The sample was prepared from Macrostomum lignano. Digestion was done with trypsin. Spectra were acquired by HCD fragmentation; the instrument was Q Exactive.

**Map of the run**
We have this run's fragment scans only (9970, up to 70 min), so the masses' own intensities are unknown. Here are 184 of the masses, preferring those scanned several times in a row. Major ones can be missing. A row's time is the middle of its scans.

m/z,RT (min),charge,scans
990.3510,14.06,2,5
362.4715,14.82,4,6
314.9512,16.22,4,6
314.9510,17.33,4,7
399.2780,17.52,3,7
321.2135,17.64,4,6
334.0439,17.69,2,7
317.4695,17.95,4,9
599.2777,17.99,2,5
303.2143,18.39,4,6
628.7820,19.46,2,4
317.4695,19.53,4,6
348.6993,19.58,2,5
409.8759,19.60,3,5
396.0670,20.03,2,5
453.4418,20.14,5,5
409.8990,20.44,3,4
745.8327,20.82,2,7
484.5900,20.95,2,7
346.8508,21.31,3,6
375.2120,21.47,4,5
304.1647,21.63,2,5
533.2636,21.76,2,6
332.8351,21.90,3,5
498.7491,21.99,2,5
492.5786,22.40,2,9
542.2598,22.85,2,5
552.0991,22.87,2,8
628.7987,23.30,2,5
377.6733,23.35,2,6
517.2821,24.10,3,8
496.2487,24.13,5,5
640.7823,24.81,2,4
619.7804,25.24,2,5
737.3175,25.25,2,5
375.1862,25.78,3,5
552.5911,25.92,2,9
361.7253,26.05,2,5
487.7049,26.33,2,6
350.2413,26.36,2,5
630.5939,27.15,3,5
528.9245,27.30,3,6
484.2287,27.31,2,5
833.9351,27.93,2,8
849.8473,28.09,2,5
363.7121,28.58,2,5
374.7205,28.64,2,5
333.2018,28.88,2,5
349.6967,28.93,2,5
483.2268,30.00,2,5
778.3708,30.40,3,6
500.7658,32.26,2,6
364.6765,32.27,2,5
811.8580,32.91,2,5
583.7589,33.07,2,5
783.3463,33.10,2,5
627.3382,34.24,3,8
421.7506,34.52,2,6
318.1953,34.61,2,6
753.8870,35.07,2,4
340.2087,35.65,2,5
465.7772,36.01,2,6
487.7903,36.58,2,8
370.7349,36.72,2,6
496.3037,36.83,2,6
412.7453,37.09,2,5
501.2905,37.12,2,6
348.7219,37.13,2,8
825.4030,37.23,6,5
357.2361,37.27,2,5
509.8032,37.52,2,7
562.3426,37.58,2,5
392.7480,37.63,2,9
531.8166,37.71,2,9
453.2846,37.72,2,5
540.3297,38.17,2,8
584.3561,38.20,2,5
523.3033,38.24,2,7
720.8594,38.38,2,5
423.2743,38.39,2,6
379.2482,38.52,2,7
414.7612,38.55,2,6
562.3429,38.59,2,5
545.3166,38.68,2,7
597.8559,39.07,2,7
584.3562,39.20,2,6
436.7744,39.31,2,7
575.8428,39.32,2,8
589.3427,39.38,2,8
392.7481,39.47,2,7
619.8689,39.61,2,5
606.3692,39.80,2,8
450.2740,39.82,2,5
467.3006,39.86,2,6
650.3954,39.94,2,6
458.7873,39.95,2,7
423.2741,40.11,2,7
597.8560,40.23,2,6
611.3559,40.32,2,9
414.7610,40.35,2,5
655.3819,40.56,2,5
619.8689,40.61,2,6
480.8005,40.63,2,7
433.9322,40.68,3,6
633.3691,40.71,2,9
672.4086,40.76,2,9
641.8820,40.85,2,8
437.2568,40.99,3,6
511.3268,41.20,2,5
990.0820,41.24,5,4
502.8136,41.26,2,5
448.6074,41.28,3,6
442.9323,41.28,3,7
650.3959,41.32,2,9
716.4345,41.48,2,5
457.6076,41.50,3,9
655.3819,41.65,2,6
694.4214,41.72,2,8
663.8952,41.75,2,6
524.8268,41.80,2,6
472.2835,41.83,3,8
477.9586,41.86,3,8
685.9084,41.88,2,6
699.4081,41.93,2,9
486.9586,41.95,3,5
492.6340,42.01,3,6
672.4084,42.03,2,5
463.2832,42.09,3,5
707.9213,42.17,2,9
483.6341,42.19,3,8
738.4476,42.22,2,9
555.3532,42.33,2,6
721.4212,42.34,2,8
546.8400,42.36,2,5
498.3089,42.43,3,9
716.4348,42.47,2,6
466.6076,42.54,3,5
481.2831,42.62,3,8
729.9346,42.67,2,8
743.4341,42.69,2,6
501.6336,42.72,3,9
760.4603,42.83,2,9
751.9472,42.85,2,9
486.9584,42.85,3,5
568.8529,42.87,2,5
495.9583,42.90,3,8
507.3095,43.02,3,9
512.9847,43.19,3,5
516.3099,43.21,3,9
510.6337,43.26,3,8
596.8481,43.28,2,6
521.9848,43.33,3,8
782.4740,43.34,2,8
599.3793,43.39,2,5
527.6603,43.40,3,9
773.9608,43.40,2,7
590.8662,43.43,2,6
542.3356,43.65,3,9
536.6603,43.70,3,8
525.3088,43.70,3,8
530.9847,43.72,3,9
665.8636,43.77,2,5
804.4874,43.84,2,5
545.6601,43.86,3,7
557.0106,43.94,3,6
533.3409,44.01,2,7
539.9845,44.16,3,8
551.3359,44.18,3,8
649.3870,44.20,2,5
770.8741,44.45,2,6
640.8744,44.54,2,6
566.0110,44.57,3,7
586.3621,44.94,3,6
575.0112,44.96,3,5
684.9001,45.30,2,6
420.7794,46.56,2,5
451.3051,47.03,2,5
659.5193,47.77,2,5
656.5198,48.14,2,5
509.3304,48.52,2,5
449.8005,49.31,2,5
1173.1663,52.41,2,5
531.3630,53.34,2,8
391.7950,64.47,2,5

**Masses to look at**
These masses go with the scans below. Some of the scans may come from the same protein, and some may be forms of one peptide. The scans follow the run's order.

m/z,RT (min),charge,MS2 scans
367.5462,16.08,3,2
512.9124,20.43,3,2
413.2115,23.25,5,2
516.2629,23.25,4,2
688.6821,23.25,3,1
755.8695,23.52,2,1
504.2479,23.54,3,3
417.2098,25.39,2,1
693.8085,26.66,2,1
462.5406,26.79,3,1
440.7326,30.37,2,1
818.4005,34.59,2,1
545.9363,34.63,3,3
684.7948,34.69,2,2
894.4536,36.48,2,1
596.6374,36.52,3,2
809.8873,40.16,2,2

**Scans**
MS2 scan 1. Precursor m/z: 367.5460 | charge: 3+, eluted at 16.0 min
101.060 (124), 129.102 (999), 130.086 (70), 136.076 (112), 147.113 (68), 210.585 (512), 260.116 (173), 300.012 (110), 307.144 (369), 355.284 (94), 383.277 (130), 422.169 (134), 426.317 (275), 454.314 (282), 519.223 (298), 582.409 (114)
Match: RILAKPDC[Carbamidomethyl]K
Posterior probability: 99%
Protein: VWFD domain-containing protein (BOX15_Mlig026472g1, A0A267H9D8)
Assignments:
m/z 129.102: y1-H2O
m/z 130.086: y1-NH3
m/z 147.113: y1
m/z 260.116: y4++
m/z 307.144: y2
m/z 355.284: a3
m/z 383.277: b3
m/z 422.169: y3
m/z 426.317: a4
m/z 454.314: b4
m/z 519.223: y4
m/z 582.409: b5

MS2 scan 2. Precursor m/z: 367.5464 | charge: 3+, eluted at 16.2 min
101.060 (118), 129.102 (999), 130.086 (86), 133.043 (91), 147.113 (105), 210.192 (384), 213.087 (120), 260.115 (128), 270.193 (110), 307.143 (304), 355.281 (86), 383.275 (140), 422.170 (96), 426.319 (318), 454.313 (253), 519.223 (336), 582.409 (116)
The same precursor as scan 1 and at about the same time. Shared peaks include scan 1's b3, b4, b5, y1, y2, y3, y4 and y4++.
Match: RILAKPDC[Carbamidomethyl]K
Posterior probability: 99%
Protein: VWFD domain-containing protein (BOX15_Mlig026472g1, A0A267H9D8)
Assignments:
m/z 129.102: y1-H2O
m/z 130.086: y1-NH3
m/z 133.043: imm(C(cam))
m/z 147.113: y1
m/z 213.087: internal-PD
m/z 260.115: y4++
m/z 270.193: b2
m/z 307.143: y2
m/z 355.281: a3
m/z 383.275: b3
m/z 422.170: y3
m/z 426.319: a4
m/z 454.313: b4
m/z 519.223: y4
m/z 582.409: b5

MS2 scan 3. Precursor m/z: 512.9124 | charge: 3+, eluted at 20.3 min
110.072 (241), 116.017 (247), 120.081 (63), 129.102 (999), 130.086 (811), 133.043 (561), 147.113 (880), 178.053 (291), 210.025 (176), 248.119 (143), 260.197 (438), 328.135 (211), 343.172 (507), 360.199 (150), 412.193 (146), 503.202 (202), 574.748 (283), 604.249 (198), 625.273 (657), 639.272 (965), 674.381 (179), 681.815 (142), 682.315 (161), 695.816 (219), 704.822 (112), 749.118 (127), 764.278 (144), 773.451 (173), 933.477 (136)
Match: RADC[Carbamidomethyl]TC[Carbamidomethyl]VEREIK
Posterior probability: 99%
Protein: VWFD domain-containing protein (BOX15_Mlig026472g1, A0A267H9D8)
Assignments:
m/z 129.102: y1-H2O
m/z 130.086: y1-NH3
m/z 133.043: imm(C(cam))
m/z 147.113: y1
m/z 260.197: y2
m/z 343.172: b3
m/z 503.202: b4
m/z 574.748: b9++
m/z 604.249: b5
m/z 639.272: b10++
m/z 674.381: y5
m/z 681.815: y11-H2O++
m/z 682.315: y11-H2O++ iso1
m/z 695.816: b11++
m/z 764.278: b6
m/z 773.451: y6
m/z 933.477: y7

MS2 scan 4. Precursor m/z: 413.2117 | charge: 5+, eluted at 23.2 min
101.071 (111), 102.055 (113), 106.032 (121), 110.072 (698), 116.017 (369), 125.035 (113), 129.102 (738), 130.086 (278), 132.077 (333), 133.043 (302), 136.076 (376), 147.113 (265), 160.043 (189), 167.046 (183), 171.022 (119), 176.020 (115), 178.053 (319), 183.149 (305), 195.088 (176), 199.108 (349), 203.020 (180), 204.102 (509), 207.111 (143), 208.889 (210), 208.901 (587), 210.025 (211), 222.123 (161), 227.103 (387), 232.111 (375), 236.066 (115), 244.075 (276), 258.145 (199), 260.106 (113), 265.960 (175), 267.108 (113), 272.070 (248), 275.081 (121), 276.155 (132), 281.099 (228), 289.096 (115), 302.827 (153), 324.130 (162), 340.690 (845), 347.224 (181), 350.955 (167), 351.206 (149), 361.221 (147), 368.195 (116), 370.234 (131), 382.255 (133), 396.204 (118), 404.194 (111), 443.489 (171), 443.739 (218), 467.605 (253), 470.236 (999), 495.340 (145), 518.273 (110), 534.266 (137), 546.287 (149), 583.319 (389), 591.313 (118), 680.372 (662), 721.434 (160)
Match: NC[Carbamidomethyl]QC[Carbamidomethyl]VPRKLPEPIGHEK
Posterior probability: 99%
Protein: VWFD domain-containing protein (BOX15_Mlig026472g1, A0A267H9D8)
Assignments:
m/z 101.071: imm(Q)
m/z 102.055: imm(E)
m/z 110.072: imm(H)
m/z 129.102: y1-H2O
m/z 130.086: y1-NH3
m/z 133.043: imm(C(cam))
m/z 147.113: y1
m/z 207.111: y3++
m/z 258.145: y2-H2O
m/z 275.081: b2
m/z 276.155: y2
m/z 302.827: y8+++
m/z 324.130: internal-GHE
m/z 340.690: y6++
m/z 382.255: internal-PRK
m/z 396.204: y7-H2O++
m/z 467.605: y12+++
m/z 470.236: y4
m/z 495.340: internal-PRKL
m/z 534.266: internal-PIGHE
m/z 583.319: y5
m/z 680.372: y6
m/z 721.434: internal-PRKLPE

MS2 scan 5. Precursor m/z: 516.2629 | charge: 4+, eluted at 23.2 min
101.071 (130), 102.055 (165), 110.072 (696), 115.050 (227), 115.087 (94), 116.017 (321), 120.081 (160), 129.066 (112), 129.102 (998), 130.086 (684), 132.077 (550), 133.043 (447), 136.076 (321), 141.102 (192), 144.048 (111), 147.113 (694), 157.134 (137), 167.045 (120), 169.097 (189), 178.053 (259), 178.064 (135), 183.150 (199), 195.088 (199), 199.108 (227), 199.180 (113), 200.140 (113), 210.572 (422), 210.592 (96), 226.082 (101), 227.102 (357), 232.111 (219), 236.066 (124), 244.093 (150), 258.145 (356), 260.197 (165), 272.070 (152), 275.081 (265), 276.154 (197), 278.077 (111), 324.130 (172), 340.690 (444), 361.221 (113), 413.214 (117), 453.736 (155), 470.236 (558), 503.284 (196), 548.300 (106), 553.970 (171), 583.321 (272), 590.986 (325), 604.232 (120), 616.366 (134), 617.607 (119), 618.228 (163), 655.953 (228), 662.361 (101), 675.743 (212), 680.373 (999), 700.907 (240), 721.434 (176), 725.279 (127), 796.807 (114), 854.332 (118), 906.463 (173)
The same neutral mass as scan 4, at another charge and at about the same time. Recurring here: that scan's b2, y1, y2, y4, y5, y6 and y6++.
Match: NC[Carbamidomethyl]QC[Carbamidomethyl]VPRKLPEPIGHEK
Posterior probability: 99%
Protein: VWFD domain-containing protein (BOX15_Mlig026472g1, A0A267H9D8)
Assignments:
m/z 101.071: imm(Q)
m/z 102.055: imm(E)
m/z 110.072: imm(H)
m/z 129.102: y1-H2O
m/z 130.086: y1-NH3
m/z 133.043: imm(C(cam))
m/z 147.113: y1
m/z 258.145: y2-H2O
m/z 275.081: b2
m/z 276.154: y2
m/z 324.130: internal-GHE
m/z 340.690: y6++
m/z 413.214: y3
m/z 453.736: y8++
m/z 470.236: y4
m/z 553.970: y14+++
m/z 583.321: y5
m/z 662.361: y6-H2O
m/z 680.373: y6
m/z 700.907: y12++
m/z 721.434: internal-PRKLPE
m/z 906.463: y8

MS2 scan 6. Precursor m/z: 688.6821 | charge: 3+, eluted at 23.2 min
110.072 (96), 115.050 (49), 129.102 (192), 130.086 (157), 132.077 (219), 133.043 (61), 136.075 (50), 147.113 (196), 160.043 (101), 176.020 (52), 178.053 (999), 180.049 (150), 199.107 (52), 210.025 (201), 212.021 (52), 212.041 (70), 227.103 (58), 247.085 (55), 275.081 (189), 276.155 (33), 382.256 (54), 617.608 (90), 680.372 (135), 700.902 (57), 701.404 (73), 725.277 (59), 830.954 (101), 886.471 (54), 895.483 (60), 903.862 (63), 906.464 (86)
Match: NC[Carbamidomethyl]QC[Carbamidomethyl]VPRKLPEPIGHEK with an M+2 precursor
Posterior probability: 90%
Protein: VWFD domain-containing protein (BOX15_Mlig026472g1, A0A267H9D8)
Assignments:
m/z 110.072: imm(H)
m/z 129.102: y1-H2O
m/z 130.086: y1-NH3
m/z 133.043: imm(C(cam))
m/z 147.113: y1
m/z 247.085: a2
m/z 275.081: b2
m/z 276.155: y2
m/z 382.256: internal-PRK
m/z 680.372: y6
m/z 700.902: y12++
m/z 701.404: y12++ iso1
m/z 906.464: y8

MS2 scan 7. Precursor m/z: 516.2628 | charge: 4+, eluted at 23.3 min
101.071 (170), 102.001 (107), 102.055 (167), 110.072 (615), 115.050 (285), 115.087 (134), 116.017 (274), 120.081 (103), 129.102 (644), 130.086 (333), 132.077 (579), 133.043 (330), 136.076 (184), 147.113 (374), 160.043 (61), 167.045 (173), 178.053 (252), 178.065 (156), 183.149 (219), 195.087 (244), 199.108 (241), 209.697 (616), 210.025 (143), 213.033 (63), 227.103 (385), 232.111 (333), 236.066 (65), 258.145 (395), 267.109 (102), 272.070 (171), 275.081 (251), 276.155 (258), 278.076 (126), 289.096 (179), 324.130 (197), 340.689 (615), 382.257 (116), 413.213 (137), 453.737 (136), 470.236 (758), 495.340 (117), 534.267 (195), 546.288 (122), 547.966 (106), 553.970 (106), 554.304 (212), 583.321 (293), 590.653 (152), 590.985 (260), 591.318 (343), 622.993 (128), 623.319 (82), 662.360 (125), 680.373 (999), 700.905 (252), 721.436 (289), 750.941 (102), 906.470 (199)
Same neutral mass as scan 4, at another charge and at about the same time. Shared peaks include that scan's b2, y1, y2, y4, y5, y6 and y6++.
Match: NC[Carbamidomethyl]QC[Carbamidomethyl]VPRKLPEPIGHEK
Posterior probability: 99%
Protein: VWFD domain-containing protein (BOX15_Mlig026472g1, A0A267H9D8)
Assignments:
m/z 101.071: imm(Q)
m/z 102.055: imm(E)
m/z 110.072: imm(H)
m/z 129.102: y1-H2O
m/z 130.086: y1-NH3
m/z 133.043: imm(C(cam))
m/z 147.113: y1
m/z 258.145: y2-H2O
m/z 275.081: b2
m/z 276.155: y2
m/z 324.130: internal-GHE
m/z 340.689: y6++
m/z 382.257: internal-PRK
m/z 413.213: y3
m/z 453.737: y8++
m/z 470.236: y4
m/z 495.340: internal-PRKL
m/z 534.267: internal-PIGHE
m/z 553.970: y14+++
m/z 554.304: y14+++ iso1
m/z 583.321: y5
m/z 662.360: y6-H2O
m/z 680.373: y6
m/z 700.905: y12++
m/z 721.436: internal-PRKLPE
m/z 906.470: y8

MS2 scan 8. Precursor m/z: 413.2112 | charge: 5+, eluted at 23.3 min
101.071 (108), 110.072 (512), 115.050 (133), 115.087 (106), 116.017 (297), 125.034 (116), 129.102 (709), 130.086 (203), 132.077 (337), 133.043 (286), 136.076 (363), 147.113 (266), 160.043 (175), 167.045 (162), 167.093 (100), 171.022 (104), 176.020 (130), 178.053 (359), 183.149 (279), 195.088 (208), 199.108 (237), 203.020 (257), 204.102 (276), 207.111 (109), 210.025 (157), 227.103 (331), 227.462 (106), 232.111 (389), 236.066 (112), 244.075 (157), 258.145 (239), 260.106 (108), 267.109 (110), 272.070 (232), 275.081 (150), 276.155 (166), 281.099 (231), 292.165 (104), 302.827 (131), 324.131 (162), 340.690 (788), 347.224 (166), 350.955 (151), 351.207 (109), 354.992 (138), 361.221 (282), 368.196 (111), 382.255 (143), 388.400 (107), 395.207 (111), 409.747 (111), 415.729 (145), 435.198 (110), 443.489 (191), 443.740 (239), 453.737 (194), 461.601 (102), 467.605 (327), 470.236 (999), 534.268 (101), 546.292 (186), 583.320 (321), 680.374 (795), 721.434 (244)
Same neutral mass as scan 7, in a different charge state and at about the same time. Shared peaks include scan 7's b2, y1, y2, y4, y5, y6, y6++ and y8++.
Match: NC[Carbamidomethyl]QC[Carbamidomethyl]VPRKLPEPIGHEK
Posterior probability: 99%
Protein: VWFD domain-containing protein (BOX15_Mlig026472g1, A0A267H9D8)
Assignments:
m/z 101.071: imm(Q)
m/z 110.072: imm(H)
m/z 129.102: y1-H2O
m/z 130.086: y1-NH3
m/z 133.043: imm(C(cam))
m/z 147.113: y1
m/z 207.111: y3++
m/z 227.462: y6+++
m/z 258.145: y2-H2O
m/z 275.081: b2
m/z 276.155: y2
m/z 292.165: y5++
m/z 302.827: y8+++
m/z 324.131: internal-GHE
m/z 340.690: y6++
m/z 382.255: internal-PRK
m/z 395.207: y3-H2O
m/z 453.737: y8++
m/z 467.605: y12+++
m/z 470.236: y4
m/z 534.268: internal-PIGHE
m/z 583.320: y5
m/z 680.374: y6
m/z 721.434: internal-PRKLPE

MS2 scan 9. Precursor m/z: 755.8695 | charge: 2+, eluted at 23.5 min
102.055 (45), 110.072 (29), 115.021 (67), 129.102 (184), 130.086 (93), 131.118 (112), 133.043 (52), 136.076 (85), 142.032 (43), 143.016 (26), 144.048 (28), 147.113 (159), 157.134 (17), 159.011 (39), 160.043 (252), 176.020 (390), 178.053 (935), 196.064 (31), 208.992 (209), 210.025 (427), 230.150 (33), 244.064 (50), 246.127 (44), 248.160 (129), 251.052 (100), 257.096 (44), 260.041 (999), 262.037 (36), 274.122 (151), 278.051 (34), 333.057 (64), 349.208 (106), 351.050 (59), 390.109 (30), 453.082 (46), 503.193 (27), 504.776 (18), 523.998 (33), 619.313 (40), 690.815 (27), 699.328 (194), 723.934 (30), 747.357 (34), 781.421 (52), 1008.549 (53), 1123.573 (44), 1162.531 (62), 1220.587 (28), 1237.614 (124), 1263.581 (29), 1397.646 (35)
Match: IC[Carbamidomethyl]NDQVRFETTK
Posterior probability: 99%
Protein: VWFD domain-containing protein (BOX15_Mlig026472g1, A0A267H9D8)
Assignments:
m/z 102.055: imm(E)
m/z 129.102: y1-H2O
m/z 130.086: y1-NH3
m/z 133.043: imm(C(cam))
m/z 147.113: y1
m/z 230.150: y2-H2O
m/z 246.127: a2
m/z 248.160: y2
m/z 274.122: b2
m/z 349.208: y3
m/z 390.109: internal-C[Carbamidomethyl]ND
m/z 503.193: b4
m/z 504.776: y8++
m/z 619.313: y10++
m/z 690.815: y11-NH3++
m/z 699.328: y11++
m/z 747.357: prec-NH3++
m/z 781.421: y6
m/z 1008.549: y8
m/z 1123.573: y9
m/z 1162.531: b9
m/z 1220.587: y10-NH3
m/z 1237.614: y10
m/z 1263.581: b10
m/z 1397.646: y11

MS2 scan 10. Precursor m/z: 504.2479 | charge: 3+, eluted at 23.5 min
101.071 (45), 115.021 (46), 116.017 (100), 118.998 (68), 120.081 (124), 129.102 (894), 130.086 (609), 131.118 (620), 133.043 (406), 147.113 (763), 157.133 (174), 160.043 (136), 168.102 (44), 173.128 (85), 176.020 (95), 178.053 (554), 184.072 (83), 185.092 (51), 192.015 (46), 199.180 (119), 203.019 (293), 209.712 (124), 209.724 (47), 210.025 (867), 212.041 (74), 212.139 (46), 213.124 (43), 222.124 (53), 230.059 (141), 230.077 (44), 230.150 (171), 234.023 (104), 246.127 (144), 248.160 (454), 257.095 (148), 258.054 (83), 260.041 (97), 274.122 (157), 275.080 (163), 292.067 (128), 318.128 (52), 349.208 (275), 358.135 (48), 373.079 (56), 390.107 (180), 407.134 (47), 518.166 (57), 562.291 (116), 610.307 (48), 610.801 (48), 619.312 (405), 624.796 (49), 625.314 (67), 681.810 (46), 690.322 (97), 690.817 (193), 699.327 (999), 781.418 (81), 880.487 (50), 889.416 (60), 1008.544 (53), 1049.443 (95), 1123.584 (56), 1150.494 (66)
Same neutral mass as scan 9, at another charge and at about the same time. The peaks in common include scan 9's b2, y1, y2, y3, y6, y8, y10++ and y11++.
Match: IC[Carbamidomethyl]NDQVRFETTK
Posterior probability: 99%
Protein: VWFD domain-containing protein (BOX15_Mlig026472g1, A0A267H9D8)
Assignments:
m/z 101.071: imm(Q)
m/z 120.081: imm(F)
m/z 129.102: y1-H2O
m/z 130.086: y1-NH3
m/z 133.043: imm(C(cam))
m/z 147.113: y1
m/z 230.077: internal-ND
m/z 230.150: y2-H2O
m/z 246.127: a2
m/z 248.160: y2
m/z 274.122: b2
m/z 275.080: internal-C[Carbamidomethyl]N
m/z 349.208: y3
m/z 358.135: internal-NDQ
m/z 390.107: internal-C[Carbamidomethyl]ND
m/z 518.166: internal-C[Carbamidomethyl]NDQ
m/z 562.291: y9++
m/z 610.307: y10-H2O++
m/z 610.801: y10-NH3++
m/z 619.312: y10++
m/z 625.314: y5
m/z 690.322: y11-H2O++
m/z 690.817: y11-NH3++
m/z 699.327: y11++
m/z 781.418: y6
m/z 880.487: y7
m/z 1008.544: y8

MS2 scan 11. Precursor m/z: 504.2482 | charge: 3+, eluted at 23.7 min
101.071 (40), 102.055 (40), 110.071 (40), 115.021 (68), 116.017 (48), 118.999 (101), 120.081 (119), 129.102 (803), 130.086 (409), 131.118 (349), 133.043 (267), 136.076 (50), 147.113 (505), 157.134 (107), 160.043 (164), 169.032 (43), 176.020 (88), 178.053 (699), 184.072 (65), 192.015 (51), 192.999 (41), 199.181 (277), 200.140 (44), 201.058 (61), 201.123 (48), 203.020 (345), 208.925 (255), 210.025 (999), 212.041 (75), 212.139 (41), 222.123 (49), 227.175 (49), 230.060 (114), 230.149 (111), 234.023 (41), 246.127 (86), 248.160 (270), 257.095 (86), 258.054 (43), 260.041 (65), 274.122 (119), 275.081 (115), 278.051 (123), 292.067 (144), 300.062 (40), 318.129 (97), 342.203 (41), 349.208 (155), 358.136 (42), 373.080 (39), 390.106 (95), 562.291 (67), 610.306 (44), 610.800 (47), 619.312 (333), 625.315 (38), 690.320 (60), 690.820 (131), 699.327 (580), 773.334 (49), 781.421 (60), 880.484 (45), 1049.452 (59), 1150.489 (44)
The same precursor as scan 10 and at about the same time. The peaks in common include scan 10's y2, y3, y5, y6, y7, y9++, y10++ and y11++.
Match: IC[Carbamidomethyl]NDQVRFETTK
Posterior probability: 99%
Protein: VWFD domain-containing protein (BOX15_Mlig026472g1, A0A267H9D8)
Assignments:
m/z 101.071: imm(Q)
m/z 102.055: imm(E)
m/z 120.081: imm(F)
m/z 129.102: y1-H2O
m/z 130.086: y1-NH3
m/z 133.043: imm(C(cam))
m/z 147.113: y1
m/z 230.149: y2-H2O
m/z 246.127: a2
m/z 248.160: y2
m/z 274.122: b2
m/z 349.208: y3
m/z 358.136: internal-NDQ
m/z 390.106: internal-C[Carbamidomethyl]ND
m/z 562.291: y9++
m/z 610.306: y10-H2O++
m/z 610.800: y10-NH3++
m/z 619.312: y10++
m/z 625.315: y5
m/z 690.320: y11-H2O++
m/z 690.820: y11-NH3++
m/z 699.327: y11++
m/z 781.421: y6
m/z 880.484: y7

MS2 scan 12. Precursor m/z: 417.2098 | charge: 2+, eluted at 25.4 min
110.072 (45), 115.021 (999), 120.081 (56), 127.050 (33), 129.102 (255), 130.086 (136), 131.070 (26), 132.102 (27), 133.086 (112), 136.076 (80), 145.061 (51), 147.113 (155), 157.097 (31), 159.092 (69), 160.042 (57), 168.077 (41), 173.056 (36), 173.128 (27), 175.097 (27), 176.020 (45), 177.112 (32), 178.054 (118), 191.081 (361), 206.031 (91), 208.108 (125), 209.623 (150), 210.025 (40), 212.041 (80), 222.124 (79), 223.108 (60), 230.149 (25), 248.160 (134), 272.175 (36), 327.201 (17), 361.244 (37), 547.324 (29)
Match: DGNWITK
Posterior probability: 95%
Protein: VWFD domain-containing protein (BOX15_Mlig026472g1, A0A267H9D8)
Assignments:
m/z 129.102: y1-H2O
m/z 130.086: y1-NH3
m/z 145.061: a2
m/z 147.113: y1
m/z 159.092: imm(W)
m/z 173.056: b2
m/z 230.149: y2-H2O
m/z 248.160: y2
m/z 361.244: y3
m/z 547.324: y4

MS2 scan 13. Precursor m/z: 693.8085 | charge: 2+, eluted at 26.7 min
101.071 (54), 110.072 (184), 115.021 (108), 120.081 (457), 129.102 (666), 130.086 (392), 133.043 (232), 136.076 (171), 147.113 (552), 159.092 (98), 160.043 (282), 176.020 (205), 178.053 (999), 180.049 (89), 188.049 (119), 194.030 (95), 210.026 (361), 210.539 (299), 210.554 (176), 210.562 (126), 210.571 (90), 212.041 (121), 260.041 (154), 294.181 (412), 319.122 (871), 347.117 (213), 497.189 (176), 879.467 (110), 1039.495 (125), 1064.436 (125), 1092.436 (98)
Match: C[Carbamidomethyl]WC[Carbamidomethyl]SDRQVFK with an M+1 precursor
Posterior probability: 99%
Protein: VWFD domain-containing protein (BOX15_Mlig026472g1, A0A267H9D8)
Assignments:
m/z 101.071: imm(Q)
m/z 120.081: imm(F)
m/z 129.102: y1-H2O
m/z 130.086: y1-NH3
m/z 133.043: a1
m/z 147.113: y1
m/z 159.092: imm(W)
m/z 294.181: y2
m/z 319.122: a2
m/z 347.117: b2
m/z 497.189: b7++
m/z 879.467: y7
m/z 1039.495: y8
m/z 1064.436: a8
m/z 1092.436: b8

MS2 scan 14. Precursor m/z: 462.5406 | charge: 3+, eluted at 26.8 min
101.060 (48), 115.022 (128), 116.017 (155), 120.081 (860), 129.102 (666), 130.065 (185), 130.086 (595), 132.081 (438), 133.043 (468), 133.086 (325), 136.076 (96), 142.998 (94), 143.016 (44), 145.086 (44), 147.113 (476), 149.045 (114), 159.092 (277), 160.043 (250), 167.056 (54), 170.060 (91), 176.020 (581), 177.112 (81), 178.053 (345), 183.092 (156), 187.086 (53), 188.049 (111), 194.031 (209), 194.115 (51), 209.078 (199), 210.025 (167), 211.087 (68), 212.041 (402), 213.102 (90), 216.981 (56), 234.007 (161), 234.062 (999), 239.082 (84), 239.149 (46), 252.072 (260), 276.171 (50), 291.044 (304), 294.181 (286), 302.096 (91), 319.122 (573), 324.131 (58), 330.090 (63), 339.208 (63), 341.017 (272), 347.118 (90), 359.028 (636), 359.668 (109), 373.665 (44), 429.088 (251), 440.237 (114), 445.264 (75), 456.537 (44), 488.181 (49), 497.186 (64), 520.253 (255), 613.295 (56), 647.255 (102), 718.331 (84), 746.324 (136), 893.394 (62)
Match: C[Carbamidomethyl]WC[Carbamidomethyl]SDRQVFK
Posterior probability: 99%
Protein: VWFD domain-containing protein (BOX15_Mlig026472g1, A0A267H9D8)
Assignments:
m/z 120.081: imm(F)
m/z 129.102: y1-H2O
m/z 130.086: y1-NH3
m/z 133.043: a1
m/z 147.113: y1
m/z 159.092: imm(W)
m/z 276.171: y2-H2O
m/z 294.181: y2
m/z 319.122: a2
m/z 339.208: y5++
m/z 347.118: b2
m/z 440.237: y7++
m/z 456.537: prec-H2O+++
m/z 488.181: b7-H2O++
m/z 497.186: b7++
m/z 520.253: y8++
m/z 613.295: y9++

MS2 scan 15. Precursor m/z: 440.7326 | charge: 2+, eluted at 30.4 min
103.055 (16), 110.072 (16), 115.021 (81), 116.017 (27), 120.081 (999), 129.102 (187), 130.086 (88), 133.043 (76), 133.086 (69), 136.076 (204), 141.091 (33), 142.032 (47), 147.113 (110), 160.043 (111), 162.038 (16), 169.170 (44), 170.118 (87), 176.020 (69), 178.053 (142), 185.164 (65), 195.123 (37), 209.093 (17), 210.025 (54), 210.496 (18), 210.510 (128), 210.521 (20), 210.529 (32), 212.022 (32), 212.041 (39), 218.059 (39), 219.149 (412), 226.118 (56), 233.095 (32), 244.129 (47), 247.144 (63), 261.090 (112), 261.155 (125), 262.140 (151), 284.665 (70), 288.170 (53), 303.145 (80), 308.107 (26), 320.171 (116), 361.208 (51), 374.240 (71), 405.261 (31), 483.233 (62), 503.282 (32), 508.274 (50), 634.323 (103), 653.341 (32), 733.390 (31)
Match: FVMELNK
Posterior probability: 95%
Protein: VWFD domain-containing protein (BOX15_Mlig026472g1, A0A267H9D8)
Assignments:
m/z 120.081: imm(F)
m/z 129.102: y1-H2O
m/z 130.086: y1-NH3
m/z 147.113: y1
m/z 219.149: a2
m/z 233.095: internal-ME-CO
m/z 244.129: y2-NH3
m/z 247.144: b2
m/z 261.090: internal-ME
m/z 261.155: y2
m/z 374.240: y3
m/z 503.282: y4
m/z 634.323: y5
m/z 733.390: y6

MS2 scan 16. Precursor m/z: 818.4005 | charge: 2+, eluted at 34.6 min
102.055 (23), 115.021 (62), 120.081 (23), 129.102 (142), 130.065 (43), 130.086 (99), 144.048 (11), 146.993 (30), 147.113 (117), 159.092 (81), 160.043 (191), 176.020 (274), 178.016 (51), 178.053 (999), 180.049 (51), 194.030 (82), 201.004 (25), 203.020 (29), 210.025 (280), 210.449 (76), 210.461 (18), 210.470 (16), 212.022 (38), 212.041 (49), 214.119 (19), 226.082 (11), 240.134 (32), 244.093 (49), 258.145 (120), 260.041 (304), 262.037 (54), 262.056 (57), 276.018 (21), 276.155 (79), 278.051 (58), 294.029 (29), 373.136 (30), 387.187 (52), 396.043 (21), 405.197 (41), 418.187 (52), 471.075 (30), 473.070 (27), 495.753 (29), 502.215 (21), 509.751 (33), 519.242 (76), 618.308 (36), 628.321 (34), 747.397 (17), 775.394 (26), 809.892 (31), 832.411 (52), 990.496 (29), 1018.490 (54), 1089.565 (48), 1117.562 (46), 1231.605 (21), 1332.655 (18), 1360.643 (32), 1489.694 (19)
Match: C[Carbamidomethyl]TRPIFGWVNEEK
Posterior probability: 99%
Protein: VWFD domain-containing protein (BOX15_Mlig026472g1, A0A267H9D8)
Assignments:
m/z 102.055: imm(E)
m/z 120.081: imm(F)
m/z 129.102: y1-H2O
m/z 130.086: y1-NH3
m/z 147.113: y1
m/z 159.092: imm(W)
m/z 258.145: y2-H2O
m/z 276.155: y2
m/z 373.136: internal-NEE
m/z 387.187: y3-H2O
m/z 405.197: y3
m/z 418.187: b3
m/z 502.215: y4-NH3
m/z 509.751: b8++
m/z 519.242: y4
m/z 618.308: y5
m/z 628.321: b5
m/z 747.397: a6
m/z 775.394: b6
m/z 809.892: prec-NH3++
m/z 832.411: b7
m/z 990.496: a8
m/z 1018.490: b8
m/z 1089.565: a9
m/z 1117.562: b9
m/z 1231.605: b10
m/z 1332.655: a11
m/z 1360.643: b11
m/z 1489.694: b12

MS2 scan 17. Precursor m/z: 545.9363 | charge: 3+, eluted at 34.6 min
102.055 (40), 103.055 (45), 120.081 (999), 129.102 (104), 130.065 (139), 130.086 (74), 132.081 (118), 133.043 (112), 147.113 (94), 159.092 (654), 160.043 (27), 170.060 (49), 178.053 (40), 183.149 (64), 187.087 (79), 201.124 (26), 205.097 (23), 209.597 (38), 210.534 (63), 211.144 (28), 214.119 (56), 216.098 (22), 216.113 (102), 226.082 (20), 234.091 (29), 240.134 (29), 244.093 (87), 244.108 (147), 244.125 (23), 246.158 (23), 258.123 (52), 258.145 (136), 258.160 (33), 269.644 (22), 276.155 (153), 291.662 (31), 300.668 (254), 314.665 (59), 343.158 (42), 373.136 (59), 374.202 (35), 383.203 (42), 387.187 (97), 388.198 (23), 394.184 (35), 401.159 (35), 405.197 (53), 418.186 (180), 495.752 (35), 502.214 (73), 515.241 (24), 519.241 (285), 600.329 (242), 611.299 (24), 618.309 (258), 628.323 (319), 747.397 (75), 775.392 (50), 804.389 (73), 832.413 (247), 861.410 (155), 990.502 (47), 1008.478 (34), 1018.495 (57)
Same neutral mass as scan 16, in a different charge state and at about the same time. Recurring here: scan 16's b6, b7, b8, y1, y2, y3, y4 and y5.
Match: C[Carbamidomethyl]TRPIFGWVNEEK
Posterior probability: 99%
Protein: VWFD domain-containing protein (BOX15_Mlig026472g1, A0A267H9D8)
Assignments:
m/z 102.055: imm(E)
m/z 120.081: imm(F)
m/z 129.102: y1-H2O
m/z 130.086: y1-NH3
m/z 133.043: a1
m/z 147.113: y1
m/z 159.092: imm(W)
m/z 183.149: internal-PI-CO
m/z 205.097: internal-FG
m/z 209.597: b3++
m/z 211.144: internal-PI
m/z 214.119: internal-VN
m/z 216.098: internal-NE-CO
m/z 216.113: internal-GW-CO
m/z 226.082: internal-NE-H2O
m/z 234.091: a2
m/z 244.093: internal-NE
m/z 244.108: internal-GW
m/z 258.123: b4++
m/z 258.145: y2-H2O
m/z 276.155: y2
m/z 314.665: b5++
m/z 343.158: internal-VNE
m/z 373.136: internal-NEE
m/z 387.187: y3-H2O
m/z 388.198: b6++
m/z 394.184: y6-NH3++
m/z 401.159: b3-NH3
m/z 405.197: y3
m/z 418.186: b3
m/z 502.214: y4-NH3
m/z 515.241: b4
m/z 519.241: y4
m/z 600.329: a5
m/z 611.299: b5-NH3
m/z 618.309: y5
m/z 628.323: b5
m/z 747.397: a6
m/z 775.392: b6
m/z 804.389: y6
m/z 832.413: b7
m/z 861.410: y7
m/z 990.502: a8
m/z 1008.478: y8
m/z 1018.495: b8

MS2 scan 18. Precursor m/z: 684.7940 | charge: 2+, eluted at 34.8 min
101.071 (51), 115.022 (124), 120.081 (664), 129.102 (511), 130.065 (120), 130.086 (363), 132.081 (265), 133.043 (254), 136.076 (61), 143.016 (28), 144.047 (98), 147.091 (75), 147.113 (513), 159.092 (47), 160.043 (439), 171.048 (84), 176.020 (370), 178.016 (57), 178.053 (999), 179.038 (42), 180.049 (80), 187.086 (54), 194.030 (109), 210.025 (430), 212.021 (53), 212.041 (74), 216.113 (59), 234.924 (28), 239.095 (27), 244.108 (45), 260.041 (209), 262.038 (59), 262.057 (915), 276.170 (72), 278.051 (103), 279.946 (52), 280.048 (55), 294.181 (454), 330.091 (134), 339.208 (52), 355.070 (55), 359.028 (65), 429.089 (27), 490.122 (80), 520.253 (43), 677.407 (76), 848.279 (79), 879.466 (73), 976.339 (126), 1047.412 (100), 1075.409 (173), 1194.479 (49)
Relative to scan 14, this peptide measures about 17.03 Da lighter. Recurring here: scan 14's y1, y2, y5++ and y8++. Shifted by that mass: that scan's b2 to 330.091.
Match: C[Pyro-carbamidomethyl]WC[Carbamidomethyl]SDRQVFK
Posterior probability: 75%
Protein: VWFD domain-containing protein (BOX15_Mlig026472g1, A0A267H9D8), if the peptide is right
Assignments:
m/z 101.071: imm(Q)
m/z 120.081: imm(F)
m/z 129.102: y1-H2O
m/z 130.086: y1-NH3
m/z 133.043: imm(C(cam))
m/z 147.113: y1
m/z 159.092: imm(W)
m/z 276.170: y2-H2O
m/z 294.181: y2
m/z 330.091: b2
m/z 339.208: y5++
m/z 490.122: b3
m/z 520.253: y8++
m/z 677.407: y5
m/z 848.279: b6
m/z 879.466: y7
m/z 976.339: b7
m/z 1047.412: a8
m/z 1075.409: b8

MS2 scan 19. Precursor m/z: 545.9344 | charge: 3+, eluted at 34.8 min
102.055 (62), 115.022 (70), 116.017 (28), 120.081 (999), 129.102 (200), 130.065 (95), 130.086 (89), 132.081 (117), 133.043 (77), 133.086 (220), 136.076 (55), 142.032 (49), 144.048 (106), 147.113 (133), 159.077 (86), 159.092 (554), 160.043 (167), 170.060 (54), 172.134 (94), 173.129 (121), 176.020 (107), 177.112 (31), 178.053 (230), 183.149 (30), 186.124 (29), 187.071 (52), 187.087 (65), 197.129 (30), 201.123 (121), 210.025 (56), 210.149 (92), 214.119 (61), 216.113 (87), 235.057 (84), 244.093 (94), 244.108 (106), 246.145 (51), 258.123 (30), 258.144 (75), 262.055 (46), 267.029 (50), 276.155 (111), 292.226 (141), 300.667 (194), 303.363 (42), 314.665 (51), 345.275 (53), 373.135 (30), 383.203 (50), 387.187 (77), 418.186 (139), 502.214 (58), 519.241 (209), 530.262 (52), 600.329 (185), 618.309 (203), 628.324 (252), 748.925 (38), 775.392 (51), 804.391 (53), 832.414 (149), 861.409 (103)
The same neutral mass as scan 16, at another charge and at about the same time. Recurring here: that scan's b3, b5, b6, b7, y1, y2, y4 and y5.
Match: C[Carbamidomethyl]TRPIFGWVNEEK
Posterior probability: 99%
Protein: VWFD domain-containing protein (BOX15_Mlig026472g1, A0A267H9D8)
Assignments:
m/z 102.055: imm(E)
m/z 120.081: imm(F)
m/z 129.102: y1-H2O
m/z 130.086: y1-NH3
m/z 133.043: a1
m/z 147.113: y1
m/z 159.092: imm(W)
m/z 186.124: internal-VN-CO
m/z 214.119: internal-VN
m/z 216.113: internal-GW-CO
m/z 244.093: internal-NE
m/z 244.108: internal-GW
m/z 258.123: b4++
m/z 258.144: y2-H2O
m/z 276.155: y2
m/z 314.665: b5++
m/z 373.135: internal-NEE
m/z 387.187: y3-H2O
m/z 418.186: b3
m/z 502.214: y4-NH3
m/z 519.241: y4
m/z 600.329: a5
m/z 618.309: y5
m/z 628.324: b5
m/z 775.392: b6
m/z 804.391: y6
m/z 832.414: b7
m/z 861.409: y7

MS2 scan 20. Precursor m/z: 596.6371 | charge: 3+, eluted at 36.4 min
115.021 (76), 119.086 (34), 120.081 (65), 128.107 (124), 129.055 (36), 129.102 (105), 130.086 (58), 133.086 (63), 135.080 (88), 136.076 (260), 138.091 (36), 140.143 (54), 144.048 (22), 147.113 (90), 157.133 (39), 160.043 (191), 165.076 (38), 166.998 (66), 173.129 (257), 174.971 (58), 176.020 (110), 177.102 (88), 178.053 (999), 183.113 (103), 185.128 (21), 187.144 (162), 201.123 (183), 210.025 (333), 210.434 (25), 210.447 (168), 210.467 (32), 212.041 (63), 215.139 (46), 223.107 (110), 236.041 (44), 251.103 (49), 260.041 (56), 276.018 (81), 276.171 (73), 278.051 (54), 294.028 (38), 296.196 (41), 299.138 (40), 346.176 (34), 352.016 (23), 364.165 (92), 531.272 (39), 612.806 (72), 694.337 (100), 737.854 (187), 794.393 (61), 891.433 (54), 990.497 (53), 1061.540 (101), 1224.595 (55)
Match: VTISYYAVERLEGC[Carbamidomethyl]K
Posterior probability: 99%
Protein: VWFD domain-containing protein (BOX15_Mlig026472g1, A0A267H9D8)
Assignments:
m/z 129.102: y1-H2O
m/z 130.086: y1-NH3
m/z 136.076: imm(Y)
m/z 147.113: y1
m/z 173.129: a2
m/z 183.113: b2-H2O
m/z 201.123: b2
m/z 296.196: b3-H2O
m/z 364.165: y3
m/z 531.272: y9++
m/z 612.806: y10++
m/z 694.337: y11++
m/z 737.854: y12++
m/z 794.393: y13++
m/z 891.433: y7
m/z 990.497: y8
m/z 1061.540: y9
m/z 1224.595: y10

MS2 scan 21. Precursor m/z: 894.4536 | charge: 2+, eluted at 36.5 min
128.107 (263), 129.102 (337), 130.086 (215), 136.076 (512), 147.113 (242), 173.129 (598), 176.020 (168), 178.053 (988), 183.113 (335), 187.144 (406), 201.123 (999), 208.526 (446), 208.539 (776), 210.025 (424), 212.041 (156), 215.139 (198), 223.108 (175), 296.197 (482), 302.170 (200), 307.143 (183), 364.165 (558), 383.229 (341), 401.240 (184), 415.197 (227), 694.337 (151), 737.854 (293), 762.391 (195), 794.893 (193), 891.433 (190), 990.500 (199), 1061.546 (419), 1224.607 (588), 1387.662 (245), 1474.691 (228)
The same neutral mass as scan 20, at another charge and at about the same time. Shared peaks include scan 20's y1, y3, y7, y8, y9, y10, y11++ and y12++.
Match: VTISYYAVERLEGC[Carbamidomethyl]K
Posterior probability: 99%
Protein: VWFD domain-containing protein (BOX15_Mlig026472g1, A0A267H9D8)
Assignments:
m/z 129.102: y1-H2O
m/z 130.086: y1-NH3
m/z 136.076: imm(Y)
m/z 147.113: y1
m/z 173.129: a2
m/z 183.113: b2-H2O
m/z 187.144: internal-TI-CO
m/z 201.123: b2
m/z 215.139: internal-TI
m/z 296.197: b3-H2O
m/z 302.170: internal-TIS
m/z 307.143: y2
m/z 364.165: y3
m/z 383.229: b4-H2O
m/z 401.240: b4
m/z 694.337: y11++
m/z 737.854: y12++
m/z 762.391: y6
m/z 891.433: y7
m/z 990.500: y8
m/z 1061.546: y9
m/z 1224.607: y10
m/z 1387.662: y11
m/z 1474.691: y12

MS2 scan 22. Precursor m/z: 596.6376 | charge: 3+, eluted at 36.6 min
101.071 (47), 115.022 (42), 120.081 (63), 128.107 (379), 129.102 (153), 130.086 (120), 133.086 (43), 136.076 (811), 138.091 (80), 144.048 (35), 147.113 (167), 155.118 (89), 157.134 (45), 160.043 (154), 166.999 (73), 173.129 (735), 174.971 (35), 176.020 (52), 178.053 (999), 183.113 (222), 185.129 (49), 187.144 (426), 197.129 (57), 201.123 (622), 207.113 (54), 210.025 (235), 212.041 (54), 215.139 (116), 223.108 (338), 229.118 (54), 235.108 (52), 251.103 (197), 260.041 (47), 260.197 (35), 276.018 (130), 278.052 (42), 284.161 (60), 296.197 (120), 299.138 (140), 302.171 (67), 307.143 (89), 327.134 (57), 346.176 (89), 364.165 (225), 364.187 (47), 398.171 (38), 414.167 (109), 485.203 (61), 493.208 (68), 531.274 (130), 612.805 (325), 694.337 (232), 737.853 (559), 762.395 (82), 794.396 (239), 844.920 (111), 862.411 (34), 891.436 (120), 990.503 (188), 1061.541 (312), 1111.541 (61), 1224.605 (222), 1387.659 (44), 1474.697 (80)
The same precursor as scan 20 and at about the same time. The peaks in common include that scan's y8, y9, y9++, y10, y10++, y11++, y12++ and y13++.
Match: VTISYYAVERLEGC[Carbamidomethyl]K
Posterior probability: 99%
Protein: VWFD domain-containing protein (BOX15_Mlig026472g1, A0A267H9D8)
Assignments:
m/z 129.102: y1-H2O
m/z 130.086: y1-NH3
m/z 136.076: imm(Y)
m/z 147.113: y1
m/z 173.129: a2
m/z 183.113: b2-H2O
m/z 187.144: internal-TI-CO
m/z 197.129: internal-TI-H2O
m/z 201.123: b2
m/z 207.113: internal-YA-CO
m/z 215.139: internal-TI
m/z 223.108: internal-SY-CO
m/z 229.118: internal-VE
m/z 235.108: internal-YA
m/z 251.103: internal-SY
m/z 284.161: internal-TIS-H2O
m/z 296.197: b3-H2O
m/z 299.138: internal-YY-CO
m/z 302.171: internal-TIS
m/z 307.143: y2
m/z 327.134: internal-YY
m/z 346.176: internal-ISY-H2O
m/z 364.165: y3
m/z 364.187: internal-ISY
m/z 398.171: internal-YYA
m/z 414.167: internal-SYY
m/z 485.203: internal-SYYA
m/z 493.208: y4
m/z 531.274: y9++
m/z 612.805: y10++
m/z 694.337: y11++
m/z 737.853: y12++
m/z 762.395: y6
m/z 794.396: y13++
m/z 844.920: y14++
m/z 891.436: y7
m/z 990.503: y8
m/z 1061.541: y9
m/z 1224.605: y10
m/z 1387.659: y11
m/z 1474.697: y12

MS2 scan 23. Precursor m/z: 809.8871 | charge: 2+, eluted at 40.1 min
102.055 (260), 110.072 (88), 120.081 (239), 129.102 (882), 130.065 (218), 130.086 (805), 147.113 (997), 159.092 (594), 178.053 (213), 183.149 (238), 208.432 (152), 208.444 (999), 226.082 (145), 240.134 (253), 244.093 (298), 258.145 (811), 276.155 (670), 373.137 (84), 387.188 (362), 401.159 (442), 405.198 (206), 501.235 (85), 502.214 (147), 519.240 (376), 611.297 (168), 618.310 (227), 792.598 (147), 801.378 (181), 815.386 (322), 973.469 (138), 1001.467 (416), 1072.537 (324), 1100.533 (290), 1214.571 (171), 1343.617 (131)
Relative to scan 19, the neutral mass is about 17.02 Da lighter. Shared peaks include that scan's y1, y2, y4 and y5. Moved by the same mass: scan 19's b3 to 401.159, b5 to 611.297, b7 to 815.386.
Match: C[Pyro-carbamidomethyl]TRPIFGWVNEEK
Posterior probability: 70%
Protein: VWFD domain-containing protein (BOX15_Mlig026472g1, A0A267H9D8), if the peptide is right
Assignments:
m/z 102.055: imm(E)
m/z 120.081: imm(F)
m/z 129.102: y1-H2O
m/z 130.086: y1-NH3
m/z 147.113: y1
m/z 159.092: imm(W)
m/z 226.082: internal-NE-H2O
m/z 244.093: internal-NE
m/z 258.145: y2-H2O
m/z 276.155: y2
m/z 373.137: internal-NEE
m/z 387.188: y3-H2O
m/z 401.159: b3
m/z 405.198: y3
m/z 501.235: b8++
m/z 502.214: y4-NH3
m/z 519.240: y4
m/z 611.297: b5
m/z 618.310: y5
m/z 801.378: prec-NH3++
m/z 815.386: b7
m/z 973.469: a8
m/z 1001.467: b8
m/z 1072.537: a9
m/z 1100.533: b9
m/z 1214.571: b10
m/z 1343.617: b11

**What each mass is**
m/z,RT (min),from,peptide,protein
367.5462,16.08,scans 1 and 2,RILAKPDC[Carbamidomethyl]K,VWFD domain-containing protein (A0A267H9D8)
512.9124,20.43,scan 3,RADC[Carbamidomethyl]TC[Carbamidomethyl]VEREIK,VWFD domain-containing protein (A0A267H9D8)
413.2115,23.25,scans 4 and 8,NC[Carbamidomethyl]QC[Carbamidomethyl]VPRKLPEPIGHEK,VWFD domain-containing protein (A0A267H9D8)
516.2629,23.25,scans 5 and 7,NC[Carbamidomethyl]QC[Carbamidomethyl]VPRKLPEPIGHEK,VWFD domain-containing protein (A0A267H9D8)
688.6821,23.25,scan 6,NC[Carbamidomethyl]QC[Carbamidomethyl]VPRKLPEPIGHEK with an M+2 precursor,VWFD domain-containing protein (A0A267H9D8)
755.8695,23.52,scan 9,IC[Carbamidomethyl]NDQVRFETTK,VWFD domain-containing protein (A0A267H9D8)
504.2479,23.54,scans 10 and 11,IC[Carbamidomethyl]NDQVRFETTK,VWFD domain-containing protein (A0A267H9D8)
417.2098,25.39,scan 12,DGNWITK,VWFD domain-containing protein (A0A267H9D8)
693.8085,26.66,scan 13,C[Carbamidomethyl]WC[Carbamidomethyl]SDRQVFK with an M+1 precursor,VWFD domain-containing protein (A0A267H9D8)
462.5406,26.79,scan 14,C[Carbamidomethyl]WC[Carbamidomethyl]SDRQVFK,VWFD domain-containing protein (A0A267H9D8)
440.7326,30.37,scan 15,FVMELNK,VWFD domain-containing protein (A0A267H9D8)
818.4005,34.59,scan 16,C[Carbamidomethyl]TRPIFGWVNEEK,VWFD domain-containing protein (A0A267H9D8)
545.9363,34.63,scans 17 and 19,C[Carbamidomethyl]TRPIFGWVNEEK,VWFD domain-containing protein (A0A267H9D8)
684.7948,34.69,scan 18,C[Pyro-carbamidomethyl]WC[Carbamidomethyl]SDRQVFK (uncertain),"VWFD domain-containing protein (A0A267H9D8), if the peptide is right"
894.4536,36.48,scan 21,VTISYYAVERLEGC[Carbamidomethyl]K,VWFD domain-containing protein (A0A267H9D8)
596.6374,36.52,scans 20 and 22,VTISYYAVERLEGC[Carbamidomethyl]K,VWFD domain-containing protein (A0A267H9D8)
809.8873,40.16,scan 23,C[Pyro-carbamidomethyl]TRPIFGWVNEEK (uncertain),"VWFD domain-containing protein (A0A267H9D8), if the peptide is right"

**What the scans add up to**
- Scans 1, 2, 3, 4, 5, 6, 7, 8, 9, 10, 11, 12, 13, 14, 15, 16, 17, 19, 20, 21 and 22: 9 peptides of VWFD domain-containing protein (BOX15_Mlig026472g1, A0A267H9D8). These scans cover residues 1574-1589, 1593-1599, 1617-1628, 1650-1661, 1667-1676, 1685-1699 and 1731-1760 of its 3797 residues. Scans 18 and 23 may belong here too.